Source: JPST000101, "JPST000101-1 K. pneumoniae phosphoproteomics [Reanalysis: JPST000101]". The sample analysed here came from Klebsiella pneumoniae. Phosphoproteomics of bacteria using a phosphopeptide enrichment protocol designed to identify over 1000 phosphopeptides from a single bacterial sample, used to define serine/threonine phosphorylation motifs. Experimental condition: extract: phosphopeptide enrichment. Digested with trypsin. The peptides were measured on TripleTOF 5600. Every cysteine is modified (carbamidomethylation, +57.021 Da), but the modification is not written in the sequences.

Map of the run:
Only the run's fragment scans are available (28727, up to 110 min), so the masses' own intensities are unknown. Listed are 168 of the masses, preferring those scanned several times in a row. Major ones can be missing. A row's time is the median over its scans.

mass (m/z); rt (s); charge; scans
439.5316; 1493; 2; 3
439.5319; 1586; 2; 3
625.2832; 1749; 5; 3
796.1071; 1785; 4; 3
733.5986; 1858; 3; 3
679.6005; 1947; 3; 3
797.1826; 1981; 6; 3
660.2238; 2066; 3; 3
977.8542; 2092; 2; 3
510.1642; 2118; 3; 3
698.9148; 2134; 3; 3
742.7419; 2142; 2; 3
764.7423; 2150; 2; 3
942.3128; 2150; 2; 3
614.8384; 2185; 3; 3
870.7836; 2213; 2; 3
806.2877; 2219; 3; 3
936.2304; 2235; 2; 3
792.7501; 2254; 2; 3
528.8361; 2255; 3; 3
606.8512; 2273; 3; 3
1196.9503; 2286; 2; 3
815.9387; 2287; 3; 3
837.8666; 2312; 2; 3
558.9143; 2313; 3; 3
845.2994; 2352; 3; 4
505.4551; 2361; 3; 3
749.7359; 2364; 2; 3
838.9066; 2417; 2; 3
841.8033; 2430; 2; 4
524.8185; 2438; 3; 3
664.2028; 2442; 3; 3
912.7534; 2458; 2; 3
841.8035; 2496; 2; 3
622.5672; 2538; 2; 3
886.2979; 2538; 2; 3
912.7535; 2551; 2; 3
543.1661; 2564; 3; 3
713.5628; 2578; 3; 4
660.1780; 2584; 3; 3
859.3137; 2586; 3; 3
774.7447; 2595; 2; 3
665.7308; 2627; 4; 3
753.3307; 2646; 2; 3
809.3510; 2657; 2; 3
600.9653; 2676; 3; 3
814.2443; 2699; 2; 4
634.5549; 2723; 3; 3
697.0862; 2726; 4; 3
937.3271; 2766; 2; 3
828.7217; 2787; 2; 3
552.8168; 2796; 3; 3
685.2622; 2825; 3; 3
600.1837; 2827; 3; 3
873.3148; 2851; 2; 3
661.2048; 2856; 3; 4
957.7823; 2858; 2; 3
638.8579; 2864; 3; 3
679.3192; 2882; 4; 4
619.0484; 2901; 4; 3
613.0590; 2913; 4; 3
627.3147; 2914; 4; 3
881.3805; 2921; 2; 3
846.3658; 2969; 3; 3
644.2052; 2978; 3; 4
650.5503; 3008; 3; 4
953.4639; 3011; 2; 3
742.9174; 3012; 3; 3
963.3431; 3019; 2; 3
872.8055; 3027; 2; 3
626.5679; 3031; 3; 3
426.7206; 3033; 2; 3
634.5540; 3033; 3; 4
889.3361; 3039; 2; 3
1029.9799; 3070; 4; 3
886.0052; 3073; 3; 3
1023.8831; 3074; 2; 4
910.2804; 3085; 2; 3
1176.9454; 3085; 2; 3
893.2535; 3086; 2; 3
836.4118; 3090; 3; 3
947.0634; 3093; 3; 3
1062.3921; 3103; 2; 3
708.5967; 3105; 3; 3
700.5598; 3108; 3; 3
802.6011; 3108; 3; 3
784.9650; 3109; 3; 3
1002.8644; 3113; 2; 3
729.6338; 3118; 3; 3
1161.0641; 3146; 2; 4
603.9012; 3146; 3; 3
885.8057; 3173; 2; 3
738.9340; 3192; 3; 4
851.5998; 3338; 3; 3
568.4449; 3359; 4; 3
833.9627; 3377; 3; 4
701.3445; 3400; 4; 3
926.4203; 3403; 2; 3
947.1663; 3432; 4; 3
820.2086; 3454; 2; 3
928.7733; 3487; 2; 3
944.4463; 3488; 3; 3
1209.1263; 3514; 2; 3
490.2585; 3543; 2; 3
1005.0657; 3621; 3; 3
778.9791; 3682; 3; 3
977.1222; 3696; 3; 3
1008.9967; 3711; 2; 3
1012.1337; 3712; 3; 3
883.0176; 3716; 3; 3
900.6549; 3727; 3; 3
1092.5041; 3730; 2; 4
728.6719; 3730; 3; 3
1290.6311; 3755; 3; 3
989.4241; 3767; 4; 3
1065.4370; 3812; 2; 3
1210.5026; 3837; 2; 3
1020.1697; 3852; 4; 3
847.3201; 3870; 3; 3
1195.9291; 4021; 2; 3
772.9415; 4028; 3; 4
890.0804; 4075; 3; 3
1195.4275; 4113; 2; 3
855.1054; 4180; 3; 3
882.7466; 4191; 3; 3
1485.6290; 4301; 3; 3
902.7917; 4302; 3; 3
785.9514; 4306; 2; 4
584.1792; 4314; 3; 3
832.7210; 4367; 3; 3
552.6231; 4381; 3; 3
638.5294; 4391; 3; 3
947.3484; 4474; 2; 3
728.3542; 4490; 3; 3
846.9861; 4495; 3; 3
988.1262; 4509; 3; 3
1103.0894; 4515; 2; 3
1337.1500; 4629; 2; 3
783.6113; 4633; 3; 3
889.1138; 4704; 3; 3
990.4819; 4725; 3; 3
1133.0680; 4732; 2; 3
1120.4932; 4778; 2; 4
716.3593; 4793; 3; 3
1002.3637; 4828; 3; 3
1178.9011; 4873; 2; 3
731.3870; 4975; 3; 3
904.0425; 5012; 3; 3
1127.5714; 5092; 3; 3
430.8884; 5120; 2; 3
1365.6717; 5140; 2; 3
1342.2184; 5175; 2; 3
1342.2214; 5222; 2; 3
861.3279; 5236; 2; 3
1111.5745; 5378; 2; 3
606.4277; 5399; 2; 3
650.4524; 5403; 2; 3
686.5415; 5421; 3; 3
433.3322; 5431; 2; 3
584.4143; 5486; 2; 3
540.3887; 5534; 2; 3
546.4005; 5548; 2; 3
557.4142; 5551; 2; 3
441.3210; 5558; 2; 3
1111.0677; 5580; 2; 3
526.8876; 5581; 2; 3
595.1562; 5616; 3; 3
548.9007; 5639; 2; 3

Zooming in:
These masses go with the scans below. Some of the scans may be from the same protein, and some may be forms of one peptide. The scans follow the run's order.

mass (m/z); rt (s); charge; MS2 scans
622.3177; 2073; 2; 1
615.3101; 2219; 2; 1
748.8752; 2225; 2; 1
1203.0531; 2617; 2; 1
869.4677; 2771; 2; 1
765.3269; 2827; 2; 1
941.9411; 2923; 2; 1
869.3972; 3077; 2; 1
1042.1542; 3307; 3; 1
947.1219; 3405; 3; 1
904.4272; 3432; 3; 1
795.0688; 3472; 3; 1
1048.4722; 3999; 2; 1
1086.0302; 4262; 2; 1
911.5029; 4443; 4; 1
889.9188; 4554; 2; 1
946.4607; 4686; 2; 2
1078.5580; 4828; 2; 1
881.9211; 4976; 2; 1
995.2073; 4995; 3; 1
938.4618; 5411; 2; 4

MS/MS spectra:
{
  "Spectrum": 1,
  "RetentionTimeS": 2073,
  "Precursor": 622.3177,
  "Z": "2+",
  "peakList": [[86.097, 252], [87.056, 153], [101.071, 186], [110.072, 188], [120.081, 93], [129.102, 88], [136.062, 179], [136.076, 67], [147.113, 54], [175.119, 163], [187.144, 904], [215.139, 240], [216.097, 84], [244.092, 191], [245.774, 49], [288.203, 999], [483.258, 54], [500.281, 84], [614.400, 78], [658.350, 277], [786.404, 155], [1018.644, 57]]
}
Identified fragments: 175.119 -> y(1) +R | 288.203 -> y(2) +I | 500.281 -> y(4) +PD | 658.350 -> y(6) +GT | 786.404 -> y(7) +Q | 215.139 -> b(2) +TL | 483.258 -> y(4)-NH3 | 187.144 -> a(2) | 216.097 -> int. NE-CO | 244.092 -> int. NE | 86.097 -> immonium L/I | 87.056 -> immonium N | 101.071 -> immonium Q
Interpretation: TLNEQGTPDIR, firm, 99%
From: Deoxyribose-phosphate aldolase (deoC_2, W9BJC5)

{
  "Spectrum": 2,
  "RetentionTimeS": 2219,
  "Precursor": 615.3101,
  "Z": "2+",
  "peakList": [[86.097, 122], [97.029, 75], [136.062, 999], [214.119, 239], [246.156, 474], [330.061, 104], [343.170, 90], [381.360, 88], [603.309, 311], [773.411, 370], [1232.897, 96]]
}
Identified fragments: 246.156 -> y(2) +AR | 603.309 -> y(5) +IED | 773.411 -> y(7) +GI | 214.119 -> b(2) +VN | 343.170 -> y(3)-H2O | 86.097 -> immonium L/I
Interpretation: VNNEGIIEDAR, good, 90%
From: Iron-sulfur cluster assembly scaffold protein IscU (iscU, A0A927DKX4)

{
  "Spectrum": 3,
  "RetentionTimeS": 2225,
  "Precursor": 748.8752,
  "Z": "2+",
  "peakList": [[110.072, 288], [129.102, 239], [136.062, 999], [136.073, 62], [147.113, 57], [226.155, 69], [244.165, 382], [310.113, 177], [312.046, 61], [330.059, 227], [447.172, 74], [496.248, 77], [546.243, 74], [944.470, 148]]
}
Identified fragments: 147.113 -> y(1) +K | 244.165 -> y(2) +P | 496.248 -> y(4) +HD | 310.113 -> b(3) +N[Deamidated]GH | 447.172 -> b(4) +H | 546.243 -> b(5) +V | 944.470 -> b(8) +VLW | 129.102 -> y(1)-H2O | 226.155 -> y(2)-H2O | 110.072 -> immonium H
Interpretation: N[Deamidated]GHHVVLWGHDPK, good, 95%
From: Glycerol-3-phosphate dehydrogenase [NAD(P)+] (gpsA, A6TFK3)

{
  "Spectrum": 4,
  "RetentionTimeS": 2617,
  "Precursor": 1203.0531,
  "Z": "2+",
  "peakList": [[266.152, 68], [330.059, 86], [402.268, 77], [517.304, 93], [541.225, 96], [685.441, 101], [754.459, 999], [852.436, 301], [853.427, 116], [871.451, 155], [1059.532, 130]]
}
Identified fragments: 402.268 -> y(4) | 517.304 -> y(5) +D | 871.451 -> y(9) | 1059.532 -> y(11) +ST | 853.427 -> y(9)-H2O | 541.225 -> b(6)-NH3
Interpretation: DALNSGSAGTEDEVSTPAADDAIAK, tentative, 60%; other, tentative, 40%
From: Protein HflC (hflC, W9BE88), if the peptide is right

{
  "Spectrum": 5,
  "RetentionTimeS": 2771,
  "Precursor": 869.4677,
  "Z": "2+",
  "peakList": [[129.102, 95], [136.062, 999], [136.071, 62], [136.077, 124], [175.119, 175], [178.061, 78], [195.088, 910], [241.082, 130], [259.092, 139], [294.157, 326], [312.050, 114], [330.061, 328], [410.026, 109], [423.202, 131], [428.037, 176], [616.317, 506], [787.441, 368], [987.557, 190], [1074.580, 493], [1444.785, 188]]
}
Identified fragments: 175.119 -> y(1) +R | 787.441 -> y(8) | 987.557 -> y(10) +SL | 1074.580 -> y(11) +S | 1444.785 -> y(14) +EQL | 195.088 -> b(2) +GH | 294.157 -> b(3) +V | 423.202 -> b(4) +E
Interpretation: GHVEQLSSLGGAQLVSR, good, 90%
From: Imidazolonepropionase (hutI, A6T6K7)

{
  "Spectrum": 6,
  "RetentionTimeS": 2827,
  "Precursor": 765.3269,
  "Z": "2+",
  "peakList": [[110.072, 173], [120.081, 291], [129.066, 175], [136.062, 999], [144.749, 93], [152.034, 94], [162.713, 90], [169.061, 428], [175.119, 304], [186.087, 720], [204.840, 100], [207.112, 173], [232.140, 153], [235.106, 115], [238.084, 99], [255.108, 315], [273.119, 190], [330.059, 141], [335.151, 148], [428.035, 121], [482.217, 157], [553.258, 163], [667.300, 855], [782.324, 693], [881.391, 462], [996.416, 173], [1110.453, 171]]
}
Identified fragments: 175.119 -> y(1) +R | 335.151 -> y(2) +C | 482.217 -> y(3) +F | 553.258 -> y(4) +A | 667.300 -> y(5) +N | 782.324 -> y(6) +D | 881.391 -> y(7) +V | 996.416 -> y(8) +D | 1110.453 -> y(9) +N | 186.087 -> b(2) +GQ | 273.119 -> b(3) +S | 169.061 -> b(2)-NH3 | 255.108 -> b(3)-H2O | 207.112 -> int. SF-CO | 235.106 -> int. SF | 120.081 -> immonium F
Interpretation: GQSFNDVDNAFCR, firm, 99%
From: TerZ (H6U1W5)

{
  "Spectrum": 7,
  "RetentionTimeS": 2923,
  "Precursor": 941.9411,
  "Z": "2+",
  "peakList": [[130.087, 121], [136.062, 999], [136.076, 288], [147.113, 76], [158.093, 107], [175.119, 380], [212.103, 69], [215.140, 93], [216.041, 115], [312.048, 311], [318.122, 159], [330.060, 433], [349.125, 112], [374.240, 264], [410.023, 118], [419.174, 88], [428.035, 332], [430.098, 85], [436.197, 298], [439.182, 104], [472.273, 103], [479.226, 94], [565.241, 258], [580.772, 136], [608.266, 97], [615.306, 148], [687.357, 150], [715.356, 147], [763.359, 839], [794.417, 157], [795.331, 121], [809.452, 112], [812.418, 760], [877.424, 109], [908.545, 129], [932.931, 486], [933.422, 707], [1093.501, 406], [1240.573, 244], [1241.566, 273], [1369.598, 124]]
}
Identified fragments: 175.119 -> y(1) +R | 436.197 -> y(3) +TC | 565.241 -> y(4) +E | 795.331 -> y(6) +TE | 1093.501 -> y(9) +GQL | 1240.573 -> y(10) +F | 1369.598 -> y(11) +E | 763.359 -> y(12)++ +R | 877.424 -> y(14)++ +LD | 158.093 -> y(1)-NH3 | 318.122 -> y(2)-NH3 | 419.174 -> y(3)-NH3 | 479.226 -> b(8)-H2O++ | 215.140 -> a(2) | 932.931 -> prec-H2O++ | 933.422 -> prec-NH3++ | 1241.566 -> y(10) iso1
Interpretation: ELDREFGQLTEETCR, good, 90%
From: UPF0304 protein NCTC5047_06714 (yfbU, A0A377X0T1)

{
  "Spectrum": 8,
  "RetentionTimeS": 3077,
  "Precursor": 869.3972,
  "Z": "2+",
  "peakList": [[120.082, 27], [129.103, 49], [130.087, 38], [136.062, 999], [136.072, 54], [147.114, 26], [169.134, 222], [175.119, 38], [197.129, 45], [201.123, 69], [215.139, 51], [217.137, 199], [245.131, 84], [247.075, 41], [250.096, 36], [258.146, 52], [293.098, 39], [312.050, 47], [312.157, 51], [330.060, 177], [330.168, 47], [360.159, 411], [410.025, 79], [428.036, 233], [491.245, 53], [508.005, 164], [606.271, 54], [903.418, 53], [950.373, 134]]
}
Identified fragments: 147.114 -> y(1) +K | 491.245 -> y(4) +TNE | 606.271 -> y(5) +D | 950.373 -> y(8) +NDD | 245.131 -> b(2) +LM | 360.159 -> b(3) +D | 129.103 -> y(1)-H2O | 130.087 -> y(1)-NH3 | 258.146 -> y(2)-H2O | 217.137 -> a(2) | 312.157 -> int. DLT-H2O | 330.168 -> int. DLT
Interpretation: LMDLTTLNDDDTNEK, good, 90%
From: Deoxyribose-phosphate aldolase (deoC_2, W9BJC5)

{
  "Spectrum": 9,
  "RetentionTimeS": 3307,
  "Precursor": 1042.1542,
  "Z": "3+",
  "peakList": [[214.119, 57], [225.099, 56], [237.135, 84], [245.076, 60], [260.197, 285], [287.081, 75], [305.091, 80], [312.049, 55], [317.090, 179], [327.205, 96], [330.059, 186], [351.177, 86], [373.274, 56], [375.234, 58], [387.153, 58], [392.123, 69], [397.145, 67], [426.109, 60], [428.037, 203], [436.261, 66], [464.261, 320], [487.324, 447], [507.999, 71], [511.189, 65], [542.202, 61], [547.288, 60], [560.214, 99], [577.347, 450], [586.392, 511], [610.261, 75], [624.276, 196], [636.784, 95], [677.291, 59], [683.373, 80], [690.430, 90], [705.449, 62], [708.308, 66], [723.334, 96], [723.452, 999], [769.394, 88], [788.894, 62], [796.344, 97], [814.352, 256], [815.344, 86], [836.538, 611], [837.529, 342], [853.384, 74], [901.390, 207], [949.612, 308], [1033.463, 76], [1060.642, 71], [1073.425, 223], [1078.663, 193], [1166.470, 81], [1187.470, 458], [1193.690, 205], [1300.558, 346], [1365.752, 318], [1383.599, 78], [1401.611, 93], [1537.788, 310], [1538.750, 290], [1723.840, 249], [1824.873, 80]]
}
Identified fragments: 260.197 -> y(2) +LK | 373.274 -> y(3) +L | 487.324 -> y(4) +N | 586.392 -> y(5) +V | 723.452 -> y(6) +H | 836.538 -> y(7) +I | 949.612 -> y(8) +I | 1078.663 -> y(9) +E | 1193.690 -> y(10) +D | 1365.752 -> y(12) +GD | 683.373 -> y(12)++ | 1537.788 -> y(14) +GD | 769.394 -> y(14)++ | 1723.840 -> y(16) +GE | 1824.873 -> y(17) +T | 392.123 -> b(4) | 677.291 -> b(7) +SVV | 814.352 -> b(8) +H | 901.390 -> b(9) +S | 1073.425 -> b(11) +GD | 1187.470 -> b(12) +N | 1300.558 -> b(13) +L | 1401.611 -> b(14) +T | 1060.642 -> y(9)-H2O | 317.090 -> b(3)-H2O | 560.214 -> b(6)-H2O | 796.344 -> b(8)-H2O | 1383.599 -> b(14)-H2O | 214.119 -> int. VN | 225.099 -> int. HS | 237.135 -> int. VH | 245.076 -> int. DE | 287.081 -> int. SCG-H2O | 305.091 -> int. SCG | 327.205 -> int. VNL | 351.177 -> int. HVN | 397.145 -> int. HSGD | 464.261 -> int. IHVN
Interpretation: SSCGSVVHSGDNLTGEGDGDDEIIHVNLLK, firm, 99%
From: a variant or close relative of TerZ (H6U1W5)

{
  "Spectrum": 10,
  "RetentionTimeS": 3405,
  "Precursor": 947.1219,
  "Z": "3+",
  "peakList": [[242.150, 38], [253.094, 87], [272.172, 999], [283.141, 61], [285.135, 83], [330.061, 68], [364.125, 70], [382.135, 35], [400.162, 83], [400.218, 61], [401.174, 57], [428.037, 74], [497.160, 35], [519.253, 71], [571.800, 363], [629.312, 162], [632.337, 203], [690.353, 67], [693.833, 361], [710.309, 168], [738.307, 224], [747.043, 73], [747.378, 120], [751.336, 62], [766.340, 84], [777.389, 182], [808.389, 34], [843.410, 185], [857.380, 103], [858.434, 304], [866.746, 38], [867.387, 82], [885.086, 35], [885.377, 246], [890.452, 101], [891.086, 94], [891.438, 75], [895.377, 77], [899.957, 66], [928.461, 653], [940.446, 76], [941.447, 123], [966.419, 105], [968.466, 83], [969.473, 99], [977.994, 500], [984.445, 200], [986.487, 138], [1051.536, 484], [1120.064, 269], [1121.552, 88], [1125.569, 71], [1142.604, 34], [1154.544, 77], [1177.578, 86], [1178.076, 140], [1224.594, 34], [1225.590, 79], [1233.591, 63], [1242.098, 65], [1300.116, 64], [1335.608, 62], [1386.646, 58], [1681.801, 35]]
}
Identified fragments: 519.253 -> y(4) | 632.337 -> y(5) +L | 858.434 -> y(7) +PE | 986.487 -> y(8) +Q | 1142.604 -> y(9) +R | 571.800 -> y(9)++ | 629.312 -> y(10)++ +D | 1386.646 -> y(11) +E | 693.833 -> y(11)++ | 843.410 -> y(14)++ +AID | 899.957 -> y(15)++ +L | 928.461 -> y(16)++ +G | 977.994 -> y(17)++ +V | 1051.536 -> y(18)++ +F | 1120.064 -> y(19)++ +H | 1177.578 -> y(20)++ +D | 1242.098 -> y(21)++ +E | 866.746 -> y(22)+++ +D | 242.150 -> b(3) +GLA | 738.307 -> b(7) | 885.377 -> b(8) +F | 984.445 -> b(9) +V | 1154.544 -> b(11) +GL | 1225.590 -> b(12) +A | 401.174 -> y(3)-NH3 | 969.473 -> y(8)-NH3 | 1125.569 -> y(9)-NH3 | 891.438 -> y(15)-NH3++ | 1233.591 -> y(21)-NH3++ | 966.419 -> b(9)-H2O | 710.309 -> a(7) | 857.380 -> a(8) | 941.447 -> prec-NH3+++ | 253.094 -> int. DH | 285.135 -> int. HF | 364.125 -> int. EDH-H2O | 382.135 -> int. EDH | 400.162 -> int. DHF | 497.160 -> int. DEDH | 1178.076 -> y(20)++ iso1
Interpretation: GLADEDHFVGLAIDEDRQPELTNER, firm, 99%
From: a variant or close relative of Flavodoxin (fldA, O07026)

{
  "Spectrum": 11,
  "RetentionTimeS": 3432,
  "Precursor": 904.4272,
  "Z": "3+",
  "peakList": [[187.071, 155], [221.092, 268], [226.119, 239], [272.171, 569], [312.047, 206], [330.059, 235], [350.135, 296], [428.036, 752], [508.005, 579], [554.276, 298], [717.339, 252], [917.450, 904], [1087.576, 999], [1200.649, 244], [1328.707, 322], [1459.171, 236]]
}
Identified fragments: 554.276 -> y(4) | 717.339 -> y(5) +Y | 917.450 -> y(7) +TV | 1087.576 -> y(9) +GI | 1200.649 -> y(10) +L | 1328.707 -> y(12) +GA | 221.092 -> b(2) +YG | 350.135 -> b(3) +E | 187.071 -> int. GE
Interpretation: YGEVENVEFNSDGALGITVYHQNR, good, 90%
From: Metalloprotease PmbA (pmbA, A0AAW8AD62)

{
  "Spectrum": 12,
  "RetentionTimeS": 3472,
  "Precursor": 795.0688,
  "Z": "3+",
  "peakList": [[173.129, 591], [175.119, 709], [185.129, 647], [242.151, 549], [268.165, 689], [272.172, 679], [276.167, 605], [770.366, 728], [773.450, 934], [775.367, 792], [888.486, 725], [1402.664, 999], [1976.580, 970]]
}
Identified fragments: 175.119 -> y(1) +R | 276.167 -> y(2) +T | 773.450 -> y(7) | 888.486 -> y(8) +D | 1402.664 -> y(13) | 770.366 -> y(14)++ +H | 185.129 -> b(2) +IA | 268.165 -> b(3)-H2O
Interpretation: IATVTNFPHGNDDIDIALAETR, good, 90%
From: Deoxyribose-phosphate aldolase (deoC_2, W9BJC5)

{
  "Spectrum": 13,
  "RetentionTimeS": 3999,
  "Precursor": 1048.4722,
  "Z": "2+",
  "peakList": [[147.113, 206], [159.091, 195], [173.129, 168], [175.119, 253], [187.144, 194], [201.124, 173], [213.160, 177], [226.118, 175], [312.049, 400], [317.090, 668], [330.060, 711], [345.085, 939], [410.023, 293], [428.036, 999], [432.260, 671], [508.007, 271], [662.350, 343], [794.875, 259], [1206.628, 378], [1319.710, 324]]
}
Identified fragments: 147.113 -> y(1) +K | 432.260 -> y(3) +WV | 662.350 -> y(5) +TE | 1206.628 -> y(11) | 1319.710 -> y(12) +I | 345.085 -> b(2) +TY[Phospho] | 317.090 -> a(2) | 173.129 -> int. SL-CO | 201.124 -> int. SL | 213.160 -> int. LV | 159.091 -> immonium W
Interpretation: TY[Phospho]GCGSAIASSSLVTEWVK, good, 85%; other, speculative, 15%
From: Iron-sulfur cluster assembly scaffold protein IscU (iscU, A0A927DKX4)

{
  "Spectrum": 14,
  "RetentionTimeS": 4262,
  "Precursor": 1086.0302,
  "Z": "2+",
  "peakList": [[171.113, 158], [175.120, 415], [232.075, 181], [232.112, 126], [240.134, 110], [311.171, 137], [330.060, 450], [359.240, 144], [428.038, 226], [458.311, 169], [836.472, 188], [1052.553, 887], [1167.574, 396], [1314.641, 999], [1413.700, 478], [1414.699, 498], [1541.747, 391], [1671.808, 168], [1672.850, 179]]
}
Identified fragments: 175.120 -> y(1) +R | 359.240 -> y(3) +LA | 458.311 -> y(4) +V | 836.472 -> y(7) +TNY | 1052.553 -> y(9) +SE | 1167.574 -> y(10) +D | 1314.641 -> y(11) +F | 1413.700 -> y(12) +V | 1541.747 -> y(13) +Q | 171.113 -> b(2) +GI | 232.075 -> int. AC | 1414.699 -> y(12) iso1
Interpretation: GIACVEQVFDSETNYVLAR, firm, 99%
From: Histidinol-phosphate aminotransferase (hisC, A6TBC4)

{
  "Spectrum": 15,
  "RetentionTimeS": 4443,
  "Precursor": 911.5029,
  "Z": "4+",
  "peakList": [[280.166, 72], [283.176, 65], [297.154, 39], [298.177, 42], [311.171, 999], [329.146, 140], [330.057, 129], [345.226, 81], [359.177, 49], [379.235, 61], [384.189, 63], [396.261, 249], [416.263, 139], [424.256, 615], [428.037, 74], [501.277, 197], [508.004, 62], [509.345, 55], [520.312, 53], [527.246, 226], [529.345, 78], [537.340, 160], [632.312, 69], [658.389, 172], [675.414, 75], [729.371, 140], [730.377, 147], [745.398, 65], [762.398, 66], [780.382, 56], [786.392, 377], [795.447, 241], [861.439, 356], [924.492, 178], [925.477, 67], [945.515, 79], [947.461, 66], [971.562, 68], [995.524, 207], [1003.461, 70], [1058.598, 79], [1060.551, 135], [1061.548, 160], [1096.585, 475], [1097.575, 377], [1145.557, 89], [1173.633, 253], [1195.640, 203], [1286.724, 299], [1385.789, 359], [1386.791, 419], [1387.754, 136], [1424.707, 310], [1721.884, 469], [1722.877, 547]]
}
Identified fragments: 345.226 -> y(3) +LGR | 416.263 -> y(4) +A | 529.345 -> y(5) +L | 658.389 -> y(6) +E | 795.447 -> y(7) +H | 924.492 -> y(8) +E | 995.524 -> y(9) +A | 1096.585 -> y(10) +T | 1195.640 -> y(11) +V | 1424.707 -> y(13) +ND | 762.398 -> y(14)++ +V | 1721.884 -> y(16) +PT | 861.439 -> y(16)++ | 947.461 -> b(9) | 1060.551 -> b(10) +I | 1173.633 -> b(11) +L | 1286.724 -> b(12) +I | 1385.789 -> b(13) +V | 280.166 -> int. ISP-H2O | 297.154 -> int. PQA | 298.177 -> int. ISP | 311.171 -> int. VPN | 329.146 -> int. VND | 384.189 -> int. SPQA | 424.256 -> int. IVPN | 527.246 -> int. PTVND | 537.340 -> int. PNVLI | 632.312 -> int. PQAPTH | 1061.548 -> b(10) iso1 | 1386.791 -> b(13) iso1 | 1722.877 -> y(16) iso1
Interpretation: DISPQAPTHILIVPNVLIPTVNDVTAEHELALGR, firm, 99%
From: Purine nucleoside phosphoramidase (hinT, A0AAW8AD48)
Looks chimeric with: NMITGAAQMDGAILVVAATDGPMPQTR/3 at m/z 910.45, with 359.177 -> b(3) | 501.277 -> y(4) | 729.371 -> y(6) | 786.392 -> y(7)

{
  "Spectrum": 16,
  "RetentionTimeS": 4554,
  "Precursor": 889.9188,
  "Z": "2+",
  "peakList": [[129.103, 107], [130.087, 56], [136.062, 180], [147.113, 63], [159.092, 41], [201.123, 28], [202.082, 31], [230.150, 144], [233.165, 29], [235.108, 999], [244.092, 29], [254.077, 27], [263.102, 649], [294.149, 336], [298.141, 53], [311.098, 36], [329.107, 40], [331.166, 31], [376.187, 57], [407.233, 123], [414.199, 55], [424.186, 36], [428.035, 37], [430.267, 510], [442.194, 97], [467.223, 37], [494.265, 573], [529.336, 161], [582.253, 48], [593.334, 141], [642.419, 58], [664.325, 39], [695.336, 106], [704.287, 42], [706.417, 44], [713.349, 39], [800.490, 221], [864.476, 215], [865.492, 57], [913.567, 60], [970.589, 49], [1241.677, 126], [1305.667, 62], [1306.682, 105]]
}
Identified fragments: 147.113 -> y(1) +K | 294.149 -> y(2) +M[Oxidation] | 407.233 -> y(3) +L | 494.265 -> y(4) +S | 593.334 -> y(5) +V | 706.417 -> y(6) +L | 263.102 -> b(2) +DF | 376.187 -> b(3) +I | 129.103 -> y(1)-H2O | 130.087 -> y(1)-NH3 | 230.150 -> y(2)-CH4SO | 430.267 -> y(4)-CH4SO | 529.336 -> y(5)-CH4SO | 642.419 -> y(6)-CH4SO | 800.490 -> y(8)-CH4SO | 913.567 -> y(9)-CH4SO | 970.589 -> y(10)-CH4SO | 1305.667 -> y(13)-H3PO4 | 704.287 -> b(7)-H3PO4 | 235.108 -> a(2) | 201.123 -> int. SL
Interpretation: DFIDS[Phospho]SGLGTLVSLM[Oxidation]K, tentative, 50%; DFIDSS[Phospho]GLGTLVSLM[Oxidation]K, tentative, 50%
Positional isomers that this scan does not fully resolve.
From: Anti-sigma factor antagonist (FME62_05355, A0A0C2II94)

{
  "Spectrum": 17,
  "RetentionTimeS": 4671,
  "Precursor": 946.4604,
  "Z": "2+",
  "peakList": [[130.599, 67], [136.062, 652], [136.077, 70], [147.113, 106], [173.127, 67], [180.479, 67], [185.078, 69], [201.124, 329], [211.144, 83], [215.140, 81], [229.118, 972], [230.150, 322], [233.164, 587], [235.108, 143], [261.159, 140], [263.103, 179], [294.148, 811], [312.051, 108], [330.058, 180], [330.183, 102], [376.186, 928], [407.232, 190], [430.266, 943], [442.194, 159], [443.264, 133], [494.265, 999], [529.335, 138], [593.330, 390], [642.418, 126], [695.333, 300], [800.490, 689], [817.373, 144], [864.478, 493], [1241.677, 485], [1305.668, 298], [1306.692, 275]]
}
Identified fragments: 147.113 -> y(1) +K | 294.148 -> y(2) +M[Oxidation] | 407.232 -> y(3) +L | 494.265 -> y(4) +S | 593.330 -> y(5) +V | 864.478 -> y(8) +GTL | 229.118 -> b(2) +ID | 376.186 -> b(3) +F | 230.150 -> y(2)-CH4SO | 430.266 -> y(4)-CH4SO | 529.335 -> y(5)-CH4SO | 642.418 -> y(6)-CH4SO | 800.490 -> y(8)-CH4SO | 1305.668 -> y(13)-H3PO4 | 817.373 -> b(8)-H3PO4 | 201.124 -> a(2) | 215.140 -> int. TL | 233.164 -> int. FI-CO | 235.108 -> int. DF-CO | 261.159 -> int. FI | 263.103 -> int. DF
Interpretation: IDFIDS[Phospho]SGLGTLVSLM[Oxidation]K, tentative, 50%; IDFIDSS[Phospho]GLGTLVSLM[Oxidation]K, tentative, 45%
Positional isomers that this scan does not fully resolve.
From: Anti-sigma factor antagonist (FME62_05355, A0A0C2II94)

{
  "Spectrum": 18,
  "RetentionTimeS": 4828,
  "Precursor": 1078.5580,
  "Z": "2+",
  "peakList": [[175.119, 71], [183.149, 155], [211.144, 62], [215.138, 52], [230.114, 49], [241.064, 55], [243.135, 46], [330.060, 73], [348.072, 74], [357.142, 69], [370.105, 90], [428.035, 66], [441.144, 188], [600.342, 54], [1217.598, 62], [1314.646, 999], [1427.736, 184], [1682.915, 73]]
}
Identified fragments: 175.119 -> y(1) +R | 1217.598 -> y(10) | 1314.646 -> y(11) +P | 1427.736 -> y(12) +L | 357.142 -> b(4)-H2O | 183.149 -> int. LP-CO | 211.144 -> int. LP
Interpretation: ESGTVAALLPGAFYFLNETR, good, 90%
From: Imidazolonepropionase (hutI, A6T6K7)

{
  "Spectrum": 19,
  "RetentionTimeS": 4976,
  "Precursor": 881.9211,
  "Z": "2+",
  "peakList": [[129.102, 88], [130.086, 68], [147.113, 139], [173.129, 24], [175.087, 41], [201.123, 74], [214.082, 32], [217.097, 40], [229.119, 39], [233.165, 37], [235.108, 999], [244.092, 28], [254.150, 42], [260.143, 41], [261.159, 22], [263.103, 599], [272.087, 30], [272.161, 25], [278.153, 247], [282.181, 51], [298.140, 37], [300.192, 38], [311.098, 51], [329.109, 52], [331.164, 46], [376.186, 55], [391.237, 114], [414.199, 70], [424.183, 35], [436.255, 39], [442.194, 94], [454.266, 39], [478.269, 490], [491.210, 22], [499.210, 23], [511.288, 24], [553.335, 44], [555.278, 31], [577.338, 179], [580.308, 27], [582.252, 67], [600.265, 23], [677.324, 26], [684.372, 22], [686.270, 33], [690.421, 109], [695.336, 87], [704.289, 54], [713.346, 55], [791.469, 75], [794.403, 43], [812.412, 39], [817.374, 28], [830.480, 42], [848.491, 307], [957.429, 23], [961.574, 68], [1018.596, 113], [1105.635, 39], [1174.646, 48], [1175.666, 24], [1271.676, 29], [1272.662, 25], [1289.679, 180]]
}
Identified fragments: 147.113 -> y(1) +K | 278.153 -> y(2) +M | 391.237 -> y(3) +L | 478.269 -> y(4) +S | 577.338 -> y(5) +V | 690.421 -> y(6) +L | 791.469 -> y(7) +T | 848.491 -> y(8) +G | 961.574 -> y(9) +L | 1018.596 -> y(10) +G | 1105.635 -> y(11) +S | 263.103 -> b(2) +DF | 376.186 -> b(3) +I | 491.210 -> b(4) +D | 129.102 -> y(1)-H2O | 130.086 -> y(1)-NH3 | 260.143 -> y(2)-H2O | 830.480 -> y(8)-H2O | 1174.646 -> y(12)-H3PO4 | 1289.679 -> y(13)-H3PO4 | 704.289 -> b(7)-H3PO4 | 817.374 -> b(8)-H3PO4 | 235.108 -> a(2) | 173.129 -> int. SL-CO | 201.123 -> int. SL | 229.119 -> int. ID | 233.165 -> int. FI-CO | 254.150 -> int. LGT-H2O | 261.159 -> int. FI | 272.161 -> int. LGT | 282.181 -> int. LVS-H2O | 300.192 -> int. LVS
Interpretation: DFIDS[Phospho]SGLGTLVSLMK, good, 95%; DFIDSS[Phospho]GLGTLVSLMK, speculative, 5%
Positional isomers that this scan does not fully resolve.
From: Anti-sigma factor antagonist (FME62_05355, A0A0C2II94)

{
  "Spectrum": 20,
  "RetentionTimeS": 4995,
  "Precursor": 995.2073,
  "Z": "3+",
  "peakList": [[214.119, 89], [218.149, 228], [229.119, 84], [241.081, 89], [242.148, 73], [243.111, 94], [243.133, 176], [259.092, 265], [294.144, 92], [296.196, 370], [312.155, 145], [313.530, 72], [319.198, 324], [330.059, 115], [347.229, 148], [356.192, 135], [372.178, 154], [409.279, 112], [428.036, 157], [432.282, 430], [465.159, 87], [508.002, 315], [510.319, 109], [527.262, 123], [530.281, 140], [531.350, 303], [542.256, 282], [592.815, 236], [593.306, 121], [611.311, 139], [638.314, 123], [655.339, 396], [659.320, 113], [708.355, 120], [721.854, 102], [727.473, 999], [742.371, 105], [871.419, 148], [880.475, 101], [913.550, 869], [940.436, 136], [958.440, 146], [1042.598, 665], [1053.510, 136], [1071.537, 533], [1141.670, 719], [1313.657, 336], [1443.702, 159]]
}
Identified fragments: 218.149 -> y(2) +AK | 319.198 -> y(3) +T | 432.282 -> y(4) +L | 531.350 -> y(5) +V | 727.473 -> y(7) +PV | 913.550 -> y(8) +W | 1042.598 -> y(9) +E | 1141.670 -> y(10) +V | 356.192 -> b(4) | 542.256 -> b(6) +AD | 655.339 -> b(7) +L | 742.371 -> b(8) +S | 871.419 -> b(9) +E | 958.440 -> b(10) +S | 1071.537 -> b(11) +L | 1313.657 -> b(13) +LE | 638.314 -> b(7)-NH3 | 940.436 -> b(10)-H2O | 1053.510 -> b(11)-H2O | 229.119 -> int. DL | 241.081 -> int. EE-H2O | 243.111 -> int. GGQ | 243.133 -> int. LE | 259.092 -> int. EE | 296.196 -> int. PVV | 372.178 -> int. LEE | 409.279 -> int. PVVL
Interpretation: IGGQADLSESLLEEVTSLVEWPVVLTAK, good, 90%
From: Glycine--tRNA ligase beta subunit (glyS, A6TFH4)

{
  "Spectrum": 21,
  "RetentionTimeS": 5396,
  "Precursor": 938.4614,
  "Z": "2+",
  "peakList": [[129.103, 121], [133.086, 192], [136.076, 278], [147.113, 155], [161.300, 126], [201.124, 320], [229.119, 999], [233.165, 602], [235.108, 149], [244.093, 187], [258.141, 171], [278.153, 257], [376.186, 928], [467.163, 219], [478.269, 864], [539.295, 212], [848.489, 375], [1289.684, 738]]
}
Against scan 19, the neutral mass is about 113.08 Da heavier. The peaks in common include that scan's y(1), y(2), y(4) and y(8). Shifted by that mass: scan 19's b(2) to 376.186 (b(3) here).
Identified fragments: 147.113 -> y(1) +K | 278.153 -> y(2) +M | 478.269 -> y(4) +SL | 848.489 -> y(8) | 229.119 -> b(2) +ID | 376.186 -> b(3) +F | 129.103 -> y(1)-H2O | 1289.684 -> y(13)-H3PO4 | 201.124 -> a(2)
Interpretation: IDFIDS[Phospho]SGLGTLVSLMK, tentative, 50%; IDFIDSS[Phospho]GLGTLVSLMK, speculative, 35%
Positional isomers that this scan does not fully resolve.
From: Anti-sigma factor antagonist (FME62_05355, A0A0C2II94)

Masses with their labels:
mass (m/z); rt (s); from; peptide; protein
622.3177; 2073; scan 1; TLNEQGTPDIR; Deoxyribose-phosphate aldolase (W9BJC5)
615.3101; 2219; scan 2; VNNEGIIEDAR; iscU
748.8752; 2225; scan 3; N[Deamidated]GHHVVLWGHDPK; gpsA
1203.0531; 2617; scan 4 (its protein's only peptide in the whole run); DALNSGSAGTEDEVSTPAADDAIAK (uncertain); hflC, if the peptide is right (rests on one peptide)
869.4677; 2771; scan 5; GHVEQLSSLGGAQLVSR; hutI
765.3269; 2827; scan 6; GQSFNDVDNAFCR; TerZ (H6U1W5)
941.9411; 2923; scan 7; ELDREFGQLTEETCR; yfbU
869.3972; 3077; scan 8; LMDLTTLNDDDTNEK; Deoxyribose-phosphate aldolase (W9BJC5)
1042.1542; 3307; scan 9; SSCGSVVHSGDNLTGEGDGDDEIIHVNLLK; a variant or close relative of TerZ (H6U1W5)
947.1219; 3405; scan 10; GLADEDHFVGLAIDEDRQPELTNER; a variant or close relative of fldA
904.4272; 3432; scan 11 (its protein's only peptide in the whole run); YGEVENVEFNSDGALGITVYHQNR; pmbA (rests on one peptide)
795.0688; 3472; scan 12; IATVTNFPHGNDDIDIALAETR; Deoxyribose-phosphate aldolase (W9BJC5)
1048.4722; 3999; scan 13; TY[Phospho]GCGSAIASSSLVTEWVK; iscU
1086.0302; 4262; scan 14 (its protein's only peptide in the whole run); GIACVEQVFDSETNYVLAR; hisC (rests on one peptide)
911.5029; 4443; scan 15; DISPQAPTHILIVPNVLIPTVNDVTAEHELALGR; hinT
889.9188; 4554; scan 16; DFIDS[Phospho]SGLGTLVSLM[Oxidation]K (site uncertain); Anti-sigma factor antagonist (A0A0C2II94)
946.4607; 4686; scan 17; IDFIDS[Phospho]SGLGTLVSLM[Oxidation]K (site uncertain); Anti-sigma factor antagonist (A0A0C2II94)
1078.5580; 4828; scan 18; ESGTVAALLPGAFYFLNETR; hutI
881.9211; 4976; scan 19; DFIDS[Phospho]SGLGTLVSLMK (site uncertain); Anti-sigma factor antagonist (A0A0C2II94)
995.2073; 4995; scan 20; IGGQADLSESLLEEVTSLVEWPVVLTAK; glyS
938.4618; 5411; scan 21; IDFIDS[Phospho]SGLGTLVSLMK (site uncertain); Anti-sigma factor antagonist (A0A0C2II94)

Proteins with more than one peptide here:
- Scans 1, 8 and 12: 3 peptides of Deoxyribose-phosphate aldolase (deoC_2, W9BJC5). These scans cover residues 14-28 and 59-91 of its 259 residues.
- Scans 2 and 13: 2 peptides of Iron-sulfur cluster assembly scaffold protein IscU (iscU, A0A927DKX4). These scans cover residues 47-57 and 60-78 of its 128 residues.
- Scans 5 and 18: 2 peptides of Imidazolonepropionase (hutI, A6T6K7). These scans cover residues 241-257 and 279-298 of its 405 residues.
- Scans 6 and 9: 2 peptides of TerZ (H6U1W5) or of its close relatives.
- Scans 16, 17, 19 and 21: 2 peptides of Anti-sigma factor antagonist (FME62_05355, A0A0C2II94). These scans cover residues 51-67 of its 112 residues.